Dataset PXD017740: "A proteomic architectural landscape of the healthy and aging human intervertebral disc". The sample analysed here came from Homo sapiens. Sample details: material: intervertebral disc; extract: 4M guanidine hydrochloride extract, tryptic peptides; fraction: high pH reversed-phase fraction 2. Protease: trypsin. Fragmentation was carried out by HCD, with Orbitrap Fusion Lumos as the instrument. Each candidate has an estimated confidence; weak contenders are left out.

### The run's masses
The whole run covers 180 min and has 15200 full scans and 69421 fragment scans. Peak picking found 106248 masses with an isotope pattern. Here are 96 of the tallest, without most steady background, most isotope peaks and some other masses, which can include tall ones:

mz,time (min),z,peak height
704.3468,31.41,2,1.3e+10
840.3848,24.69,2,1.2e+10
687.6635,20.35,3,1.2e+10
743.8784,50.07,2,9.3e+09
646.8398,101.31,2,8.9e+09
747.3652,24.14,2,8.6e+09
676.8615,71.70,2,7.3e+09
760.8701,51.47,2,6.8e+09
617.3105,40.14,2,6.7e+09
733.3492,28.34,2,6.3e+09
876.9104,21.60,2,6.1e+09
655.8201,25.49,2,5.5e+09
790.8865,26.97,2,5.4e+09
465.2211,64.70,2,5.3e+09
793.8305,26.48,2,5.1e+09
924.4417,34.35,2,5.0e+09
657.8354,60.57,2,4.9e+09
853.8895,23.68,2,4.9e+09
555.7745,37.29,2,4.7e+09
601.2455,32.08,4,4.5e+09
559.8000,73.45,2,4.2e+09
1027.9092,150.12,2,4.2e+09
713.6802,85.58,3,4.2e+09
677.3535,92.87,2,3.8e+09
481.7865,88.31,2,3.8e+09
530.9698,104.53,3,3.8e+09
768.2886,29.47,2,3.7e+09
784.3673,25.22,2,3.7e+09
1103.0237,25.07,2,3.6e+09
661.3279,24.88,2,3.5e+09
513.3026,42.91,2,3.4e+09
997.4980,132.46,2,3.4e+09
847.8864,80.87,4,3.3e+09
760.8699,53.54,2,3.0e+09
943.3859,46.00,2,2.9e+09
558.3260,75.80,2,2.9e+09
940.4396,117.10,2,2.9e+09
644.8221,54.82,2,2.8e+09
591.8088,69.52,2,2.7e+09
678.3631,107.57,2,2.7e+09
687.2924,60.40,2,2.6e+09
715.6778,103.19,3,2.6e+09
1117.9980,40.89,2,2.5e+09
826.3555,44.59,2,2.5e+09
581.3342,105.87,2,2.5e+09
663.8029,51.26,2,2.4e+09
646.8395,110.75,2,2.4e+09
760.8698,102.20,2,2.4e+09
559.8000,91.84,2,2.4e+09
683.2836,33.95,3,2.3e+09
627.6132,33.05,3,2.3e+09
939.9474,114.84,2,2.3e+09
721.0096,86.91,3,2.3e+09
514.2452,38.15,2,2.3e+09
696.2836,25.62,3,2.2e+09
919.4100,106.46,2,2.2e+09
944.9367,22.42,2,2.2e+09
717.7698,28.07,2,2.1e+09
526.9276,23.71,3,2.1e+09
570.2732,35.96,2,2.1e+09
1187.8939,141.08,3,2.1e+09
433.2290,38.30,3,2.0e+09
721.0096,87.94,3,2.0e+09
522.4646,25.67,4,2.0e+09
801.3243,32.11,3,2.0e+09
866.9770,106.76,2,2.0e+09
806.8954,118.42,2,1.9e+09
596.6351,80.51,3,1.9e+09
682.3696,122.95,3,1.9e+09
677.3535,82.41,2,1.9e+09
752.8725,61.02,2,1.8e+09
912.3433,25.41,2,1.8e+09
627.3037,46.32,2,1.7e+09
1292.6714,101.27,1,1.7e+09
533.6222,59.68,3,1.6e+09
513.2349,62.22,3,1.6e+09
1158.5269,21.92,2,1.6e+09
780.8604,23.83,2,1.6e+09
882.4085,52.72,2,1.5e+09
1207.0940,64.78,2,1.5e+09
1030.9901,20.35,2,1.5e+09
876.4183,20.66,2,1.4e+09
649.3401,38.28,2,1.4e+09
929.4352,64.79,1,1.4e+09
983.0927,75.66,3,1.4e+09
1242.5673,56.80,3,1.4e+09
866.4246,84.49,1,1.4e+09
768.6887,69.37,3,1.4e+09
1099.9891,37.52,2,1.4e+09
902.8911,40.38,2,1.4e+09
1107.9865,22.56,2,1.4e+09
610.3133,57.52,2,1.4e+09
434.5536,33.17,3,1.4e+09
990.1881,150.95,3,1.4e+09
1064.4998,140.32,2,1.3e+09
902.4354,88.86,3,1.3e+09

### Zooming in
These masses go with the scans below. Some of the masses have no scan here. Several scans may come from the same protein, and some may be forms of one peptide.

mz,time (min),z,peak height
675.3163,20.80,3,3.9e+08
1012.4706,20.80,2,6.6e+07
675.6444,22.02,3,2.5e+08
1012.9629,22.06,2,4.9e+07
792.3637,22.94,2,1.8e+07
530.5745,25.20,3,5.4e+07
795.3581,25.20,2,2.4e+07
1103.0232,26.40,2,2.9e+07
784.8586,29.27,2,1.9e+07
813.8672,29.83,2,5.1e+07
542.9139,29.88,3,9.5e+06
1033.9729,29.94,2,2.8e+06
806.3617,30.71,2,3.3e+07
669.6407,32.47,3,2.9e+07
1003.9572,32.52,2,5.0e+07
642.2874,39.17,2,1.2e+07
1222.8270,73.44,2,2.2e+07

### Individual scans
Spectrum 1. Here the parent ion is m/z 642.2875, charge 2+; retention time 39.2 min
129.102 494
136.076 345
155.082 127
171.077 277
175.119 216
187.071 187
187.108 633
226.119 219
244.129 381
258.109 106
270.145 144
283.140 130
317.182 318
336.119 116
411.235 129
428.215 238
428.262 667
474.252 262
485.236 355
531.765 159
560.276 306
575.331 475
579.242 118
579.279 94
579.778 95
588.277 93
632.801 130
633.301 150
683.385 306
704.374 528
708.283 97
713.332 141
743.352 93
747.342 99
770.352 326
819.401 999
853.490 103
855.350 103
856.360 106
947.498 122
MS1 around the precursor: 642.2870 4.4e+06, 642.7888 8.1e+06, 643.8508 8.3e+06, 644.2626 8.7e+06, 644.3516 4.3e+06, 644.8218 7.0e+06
Peptide call: GEAGAQGPMGPSGPA (high)
Labelled peaks: y2 187.108, y3 244.129, y5 428.215, y6 485.236, y8 713.332, y9 770.352, b2 187.071, b3 258.109, b10 856.360, y3-H2O 226.119, internal-QGP 283.140

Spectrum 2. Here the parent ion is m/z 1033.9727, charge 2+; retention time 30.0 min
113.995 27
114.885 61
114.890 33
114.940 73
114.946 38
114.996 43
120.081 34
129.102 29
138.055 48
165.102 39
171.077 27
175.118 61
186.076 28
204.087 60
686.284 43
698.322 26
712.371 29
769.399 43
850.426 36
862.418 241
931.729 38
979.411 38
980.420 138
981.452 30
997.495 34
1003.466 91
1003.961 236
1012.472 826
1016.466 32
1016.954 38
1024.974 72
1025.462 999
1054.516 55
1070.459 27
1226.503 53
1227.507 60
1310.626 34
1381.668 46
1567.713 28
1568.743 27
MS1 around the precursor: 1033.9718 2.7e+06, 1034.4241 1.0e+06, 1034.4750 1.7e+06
Peptide call: (+43.01)-QGDRGEAGAQGPMGPSGPAGAR (very low)
Labelled peaks: y1 175.118, y8 712.371, y9 769.399, y11 997.495, y12 1054.516, y15 1310.626, y16 1381.668, y18 1567.713, y19 2+ 862.418, b6 686.284, b11 1070.459, prec-H2O 2+ 1024.974, prec-NH3 2+ 1025.462

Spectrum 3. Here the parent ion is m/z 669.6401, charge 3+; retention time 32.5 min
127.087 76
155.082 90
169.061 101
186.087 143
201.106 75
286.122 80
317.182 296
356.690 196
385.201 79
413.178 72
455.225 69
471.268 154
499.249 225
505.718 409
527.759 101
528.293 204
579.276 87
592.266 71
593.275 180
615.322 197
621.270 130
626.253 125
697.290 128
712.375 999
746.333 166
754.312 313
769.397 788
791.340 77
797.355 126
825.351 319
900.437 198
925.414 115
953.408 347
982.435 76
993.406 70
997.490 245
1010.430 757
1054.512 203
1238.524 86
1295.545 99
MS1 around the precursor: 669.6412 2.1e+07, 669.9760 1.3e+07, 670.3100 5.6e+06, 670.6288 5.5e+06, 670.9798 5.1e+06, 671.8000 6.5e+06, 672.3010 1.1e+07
Peptide call: (-17.03)-QGDRGEAGAQGPMGPSGPAGAR (high)
Labelled peaks: y5 471.268, y6 528.293, y7 615.322, y8 712.375, y8 2+ 356.690, y9 769.397, y9 2+ 385.201, y10 900.437, y11 997.490, y11 2+ 499.249, y12 1054.512, y12 2+ 527.759, b2 169.061, b6 626.253, b7 697.290, b8 754.312, b9 825.351, b9 2+ 413.178, b10 953.408, b11 1010.430, b11 2+ 505.718, b13 1238.524, b14 1295.545, b11-NH3 993.406, a9 797.355, a10 925.414, a11 982.435, internal-GP-CO 127.087, internal-GP 155.082, internal-QG 186.087, internal-GPM 286.122

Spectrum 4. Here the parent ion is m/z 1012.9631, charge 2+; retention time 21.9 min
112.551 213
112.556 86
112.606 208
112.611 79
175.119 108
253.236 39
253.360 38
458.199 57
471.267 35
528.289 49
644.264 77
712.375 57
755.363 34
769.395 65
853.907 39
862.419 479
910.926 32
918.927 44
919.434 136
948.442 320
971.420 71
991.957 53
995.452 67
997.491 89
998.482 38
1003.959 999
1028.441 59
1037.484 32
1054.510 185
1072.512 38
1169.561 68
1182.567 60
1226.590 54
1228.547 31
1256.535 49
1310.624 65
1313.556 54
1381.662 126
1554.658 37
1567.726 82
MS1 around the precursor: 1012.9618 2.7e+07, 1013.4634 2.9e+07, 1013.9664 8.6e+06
Relative to scan 3, the neutral mass is about 18.01 Da heavier. The peaks in common include scan 3's y5, y6, y8, y9, y11 and y12. Moved by the same mass: scan 3's b6 to 644.264, b10 to 971.420, b11 to 1028.441, b13 to 1256.535, b14 to 1313.556.
Peptide call: Q(+0.98)GDRGEAGAQGPMGPSGPAGAR (high)
Labelled peaks: y1 175.119, y5 471.267, y6 528.289, y8 712.375, y9 769.395, y11 997.491, y12 1054.510, y13 1182.567, y15 1310.624, y16 1381.662, y18 1567.726, y19 2+ 862.419, y21 2+ 948.442, b4 458.199, b6 644.264, b10 971.420, b11 1028.441, b13 1256.535, b14 1313.556, b17 1554.658, y12-NH3 1037.484, y19-NH3 2+ 853.907, y20-H2O 2+ 910.926, prec-H2O 2+ 1003.959

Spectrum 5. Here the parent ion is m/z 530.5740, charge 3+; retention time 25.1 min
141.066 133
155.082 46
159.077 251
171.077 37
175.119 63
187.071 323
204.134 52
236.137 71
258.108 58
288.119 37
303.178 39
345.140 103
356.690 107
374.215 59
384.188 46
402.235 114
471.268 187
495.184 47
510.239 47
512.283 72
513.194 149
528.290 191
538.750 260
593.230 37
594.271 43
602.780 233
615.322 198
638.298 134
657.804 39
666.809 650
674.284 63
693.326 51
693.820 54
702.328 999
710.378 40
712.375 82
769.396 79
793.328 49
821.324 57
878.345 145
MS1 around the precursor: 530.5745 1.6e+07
Peptide call: not identified

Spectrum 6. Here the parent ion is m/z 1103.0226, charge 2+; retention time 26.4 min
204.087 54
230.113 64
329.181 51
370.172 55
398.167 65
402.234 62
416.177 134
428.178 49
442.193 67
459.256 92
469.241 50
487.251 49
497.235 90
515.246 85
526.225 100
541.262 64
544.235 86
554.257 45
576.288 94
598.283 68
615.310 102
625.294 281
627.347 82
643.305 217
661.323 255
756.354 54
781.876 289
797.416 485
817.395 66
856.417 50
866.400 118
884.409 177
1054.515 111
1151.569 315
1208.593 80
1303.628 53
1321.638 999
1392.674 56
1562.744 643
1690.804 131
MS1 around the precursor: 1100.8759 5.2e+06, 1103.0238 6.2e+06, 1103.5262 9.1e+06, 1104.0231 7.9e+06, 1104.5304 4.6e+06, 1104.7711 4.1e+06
Peptide call: GETGAVGAP(+15.99)GAP(+15.99)GPP(+15.99)GSP(+15.99)GPAGPTGK (medium)
Labelled peaks: y4 402.234, y5 459.256, y7 627.347, y9 797.416, y12 1054.515, y13 1151.569, y13 2+ 576.288, y14 1208.593, y15 1321.638, y15 2+ 661.323, y16 1392.674, y18 1562.744, y18 2+ 781.876, y19 2+ 817.395, y20 1690.804, b5 416.177, b6 515.246, b8 643.305, b9 756.354, b11 884.409, y15-H2O 1303.628, b5-H2O 398.167, b6-H2O 497.235, b7-H2O 554.257, b8-H2O 625.294, b11-H2O 866.400, a6 487.251, a8 615.310, a11 856.417, internal-TGA 230.113, internal-TGAV 329.181, internal-P(+15.99)GSP(+15.99)G 428.178

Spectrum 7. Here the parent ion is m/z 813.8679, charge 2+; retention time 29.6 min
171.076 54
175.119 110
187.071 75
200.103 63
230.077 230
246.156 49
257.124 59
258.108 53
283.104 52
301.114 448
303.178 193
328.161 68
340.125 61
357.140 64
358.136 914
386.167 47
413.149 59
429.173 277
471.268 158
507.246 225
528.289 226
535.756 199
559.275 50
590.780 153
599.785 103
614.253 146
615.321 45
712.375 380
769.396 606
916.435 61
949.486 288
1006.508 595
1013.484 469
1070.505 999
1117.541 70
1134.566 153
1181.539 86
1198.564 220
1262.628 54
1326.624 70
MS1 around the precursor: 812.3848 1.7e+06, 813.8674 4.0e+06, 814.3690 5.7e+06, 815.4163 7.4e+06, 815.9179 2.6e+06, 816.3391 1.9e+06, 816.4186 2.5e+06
Compared with scan 3, the neutral mass is about 380.18 Da lighter. Shared peaks include scan 3's y5, y6, y7, y8 and y9.
Peptide call: (+43.01)-GEAGAQGPM(+15.99)GPSGPAGAR (fairly high)
Labelled peaks: y1 175.119, y2 246.156, y3 303.178, y5 471.268, y6 528.289, y7 615.321, y8 712.375, y9 769.396, y10 916.435, y11 1013.484, y11 2+ 507.246, y12 1070.505, y12 2+ 535.756, y13 1198.564, y13 2+ 599.785, y15 1326.624, b2 230.077, b3 301.114, b4 358.136, b5 429.173, b7 614.253, y11-CH4SO 949.486, y12-CH4SO 1006.508, y13-CH4SO 1134.566, y13-NH3 1181.539, y13-H2O 2+ 590.780, y15-CH4SO 1262.628, b3-H2O 283.104, b4-H2O 340.125, internal-AQ 200.103, internal-GAQ 257.124, internal-EAG 258.108, internal-AGAQ 328.161

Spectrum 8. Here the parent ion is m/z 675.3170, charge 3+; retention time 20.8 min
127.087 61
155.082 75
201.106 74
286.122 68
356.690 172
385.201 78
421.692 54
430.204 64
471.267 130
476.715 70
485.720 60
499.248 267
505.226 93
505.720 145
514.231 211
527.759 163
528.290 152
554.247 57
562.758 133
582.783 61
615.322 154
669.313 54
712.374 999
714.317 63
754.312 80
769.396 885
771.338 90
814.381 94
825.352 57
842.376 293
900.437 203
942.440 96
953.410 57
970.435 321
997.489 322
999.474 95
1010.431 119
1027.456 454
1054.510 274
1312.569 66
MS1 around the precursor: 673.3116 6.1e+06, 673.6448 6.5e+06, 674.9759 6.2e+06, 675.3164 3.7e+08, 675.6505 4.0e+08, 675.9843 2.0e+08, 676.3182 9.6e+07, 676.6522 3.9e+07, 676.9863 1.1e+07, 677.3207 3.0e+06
Relative to scan 4, the neutral mass is about 0.98 Da lighter. Recurring here: scan 4's y5, y6, y8, y9, y11 and y12. Shifted by that mass: that scan's b10 to 970.435, b11 to 1027.456, b14 to 1312.569.
Peptide call: QGDRGEAGAQGPMGPSGPAGAR (high)
Labelled peaks: y5 471.267, y6 528.290, y7 615.322, y8 712.374, y8 2+ 356.690, y9 769.396, y9 2+ 385.201, y10 900.437, y11 997.489, y11 2+ 499.248, y12 1054.510, y12 2+ 527.759, b7 714.317, b8 771.338, b9 842.376, b9 2+ 421.692, b10 970.435, b10 2+ 485.720, b11 1027.456, b12 2+ 562.758, b14 1312.569, y13-H2O 2+ 582.783, b8-NH3 754.312, b9-NH3 825.352, b10-NH3 953.410, b10-H2O 2+ 476.715, b11-NH3 1010.431, b11-H2O 2+ 505.226, b11-NH3 2+ 505.720, b12-NH3 2+ 554.247, a9 814.381, a10 942.440, prec-H2O 3+ 669.313, internal-GP-CO 127.087, internal-GP 155.082, internal-GPM 286.122

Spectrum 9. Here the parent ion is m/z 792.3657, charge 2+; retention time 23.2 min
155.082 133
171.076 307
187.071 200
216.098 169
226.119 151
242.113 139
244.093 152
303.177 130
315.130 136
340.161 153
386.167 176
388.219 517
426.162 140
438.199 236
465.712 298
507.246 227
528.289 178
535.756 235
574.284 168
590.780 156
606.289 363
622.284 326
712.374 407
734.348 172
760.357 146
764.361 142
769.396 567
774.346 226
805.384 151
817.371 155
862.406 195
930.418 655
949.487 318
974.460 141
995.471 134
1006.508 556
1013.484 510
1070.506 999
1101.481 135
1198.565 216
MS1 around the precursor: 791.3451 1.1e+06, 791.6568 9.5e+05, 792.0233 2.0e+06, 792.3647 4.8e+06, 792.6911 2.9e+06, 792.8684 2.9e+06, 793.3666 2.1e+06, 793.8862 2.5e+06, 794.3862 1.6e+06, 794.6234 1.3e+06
Relative to scan 7, the neutral mass is about 43.00 Da lighter. Recurring here: that scan's y6, y8, y9, y11, y11 2+, y12, y12 2+ and y13. Moved by the same mass: scan 7's b2 to 187.071, b4 to 315.130, b5 to 386.167.
Peptide call: GEAGAQGPM(+15.99)GPSGPAGAR (high)
Labelled peaks: y3 303.177, y6 528.289, y8 712.374, y9 769.396, y11 1013.484, y11 2+ 507.246, y12 1070.506, y12 2+ 535.756, y13 1198.565, b2 187.071, b4 315.130, b5 386.167, y11-CH4SO 949.487, y11-H2O 995.471, y12-CH4SO 1006.508, y13-H2O 2+ 590.780, internal-GP 155.082, internal-GPA 226.119, internal-GPS 242.113

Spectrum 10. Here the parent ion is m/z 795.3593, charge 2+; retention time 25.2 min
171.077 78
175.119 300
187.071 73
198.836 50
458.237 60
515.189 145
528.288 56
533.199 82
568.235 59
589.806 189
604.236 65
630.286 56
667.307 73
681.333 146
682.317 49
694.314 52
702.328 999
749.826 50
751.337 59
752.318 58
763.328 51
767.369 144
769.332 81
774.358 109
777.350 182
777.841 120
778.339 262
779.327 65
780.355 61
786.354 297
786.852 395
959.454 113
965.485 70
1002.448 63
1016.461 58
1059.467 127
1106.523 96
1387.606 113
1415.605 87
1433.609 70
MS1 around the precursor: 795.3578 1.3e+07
Peptide call: none found

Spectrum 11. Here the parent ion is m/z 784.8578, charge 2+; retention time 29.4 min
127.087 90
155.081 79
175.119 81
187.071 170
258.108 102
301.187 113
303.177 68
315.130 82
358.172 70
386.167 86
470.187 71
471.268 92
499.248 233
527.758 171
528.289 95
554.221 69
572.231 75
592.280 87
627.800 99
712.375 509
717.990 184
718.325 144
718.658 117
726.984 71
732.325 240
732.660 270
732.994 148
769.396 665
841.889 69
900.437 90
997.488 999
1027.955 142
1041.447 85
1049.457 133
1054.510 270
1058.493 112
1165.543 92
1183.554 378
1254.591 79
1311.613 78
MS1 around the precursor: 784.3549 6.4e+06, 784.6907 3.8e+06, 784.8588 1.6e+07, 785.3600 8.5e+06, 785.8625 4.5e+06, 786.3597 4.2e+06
Against scan 4, the neutral mass is about 456.21 Da lighter. Recurring here: scan 4's y1, y5, y6, y8, y9, y11 and y12. Shifted by that mass: scan 4's b11 to 572.231 (b7 here).
Peptide call: GEAGAQ(+0.98)GPMGPSGPAGAR (high)
Labelled peaks: y1 175.119, y3 303.177, y5 471.268, y6 528.289, y8 712.375, y9 769.396, y10 900.437, y11 997.488, y11 2+ 499.248, y12 1054.510, y12 2+ 527.758, y13 1183.554, y13 2+ 592.280, y14 1254.591, y14 2+ 627.800, y15 1311.613, b2 187.071, b3 258.108, b4 315.130, b5 386.167, b7 572.231, y13-H2O 1165.543, b7-H2O 554.221, a5 358.172, internal-GP-CO 127.087, internal-GP 155.081

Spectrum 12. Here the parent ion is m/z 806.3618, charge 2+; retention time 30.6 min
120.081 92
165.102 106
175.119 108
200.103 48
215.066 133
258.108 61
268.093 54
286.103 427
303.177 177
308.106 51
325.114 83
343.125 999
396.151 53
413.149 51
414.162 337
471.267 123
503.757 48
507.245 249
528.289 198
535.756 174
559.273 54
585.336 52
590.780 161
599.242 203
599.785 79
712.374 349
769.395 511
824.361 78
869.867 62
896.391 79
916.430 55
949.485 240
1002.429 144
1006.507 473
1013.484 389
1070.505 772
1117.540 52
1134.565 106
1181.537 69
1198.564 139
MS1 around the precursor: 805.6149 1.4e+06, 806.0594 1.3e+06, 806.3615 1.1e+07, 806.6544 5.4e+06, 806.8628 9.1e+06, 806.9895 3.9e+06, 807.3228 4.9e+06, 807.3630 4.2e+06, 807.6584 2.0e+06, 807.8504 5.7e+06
Against scan 9, this peptide measures about 27.99 Da heavier. Shared peaks include that scan's y6, y8, y9, y11, y11 2+, y12, y12 2+ and y13. Moved by the same mass: scan 9's b2 to 215.066, b4 to 343.125, b5 to 414.162.
Peptide call: (+27.99)-GEAGAQGPM(+15.99)GPSGPAGAR (medium)
Labelled peaks: y1 175.119, y3 303.177, y5 471.267, y6 528.289, y8 712.374, y9 769.395, y10 916.430, y11 1013.484, y11 2+ 507.245, y12 1070.505, y12 2+ 535.756, y13 1198.564, y13 2+ 599.785, b2 215.066, b3 286.103, b4 343.125, b5 414.162, b7 599.242, y11-CH4SO 949.485, y12-CH4SO 1006.507, y12-CH4SO 2+ 503.757, y13-CH4SO 1134.565, y13-NH3 1181.537, y13-H2O 2+ 590.780, b3-H2O 268.093, b4-H2O 325.114, b5-H2O 396.151, a3 258.108, internal-AQ 200.103

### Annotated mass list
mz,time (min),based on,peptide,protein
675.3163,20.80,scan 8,QGDRGEAGAQGPMGPSGPAGAR,COL2A1
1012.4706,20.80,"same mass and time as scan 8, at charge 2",QGDRGEAGAQGPMGPSGPAGAR,COL2A1
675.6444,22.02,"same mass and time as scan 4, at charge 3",Q(+0.98)GDRGEAGAQGPMGPSGPAGAR,COL2A1
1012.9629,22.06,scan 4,Q(+0.98)GDRGEAGAQGPMGPSGPAGAR,COL2A1
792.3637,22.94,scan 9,GEAGAQGPM(+15.99)GPSGPAGAR,COL2A1
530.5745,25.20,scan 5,unassigned,-
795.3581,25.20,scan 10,unassigned,-
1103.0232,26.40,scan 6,GETGAVGAP(+15.99)GAP(+15.99)GPP(+15.99)GSP(+15.99)GPAGPTGK (uncertain),"COL2A1, if the peptide is right"
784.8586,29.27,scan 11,GEAGAQ(+0.98)GPMGPSGPAGAR,COL2A1
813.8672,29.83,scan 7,(+43.01)-GEAGAQGPM(+15.99)GPSGPAGAR,COL2A1
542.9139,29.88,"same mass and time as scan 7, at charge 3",(+43.01)-GEAGAQGPM(+15.99)GPSGPAGAR,COL2A1
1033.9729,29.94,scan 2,(+43.01)-QGDRGEAGAQGPMGPSGPAGAR (only a guess),"COL2A1, if the peptide is right"
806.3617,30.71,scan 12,(+27.99)-GEAGAQGPM(+15.99)GPSGPAGAR (uncertain),"COL2A1, if the peptide is right"
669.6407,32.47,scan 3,(-17.03)-QGDRGEAGAQGPMGPSGPAGAR,COL2A1
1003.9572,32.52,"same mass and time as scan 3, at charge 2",(-17.03)-QGDRGEAGAQGPMGPSGPAGAR,COL2A1
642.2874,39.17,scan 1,GEAGAQGPMGPSGPA,COL2A1
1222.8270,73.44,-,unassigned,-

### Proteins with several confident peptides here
- Scans 1, 3, 4, 7, 8, 9 and 11: 3 peptides of Collagen alpha-1(II) chain (COL2A1, P02458). These scans cover residues 1085-1106 of its 1487 residues. Scans 2, 6 and 12 may belong here too.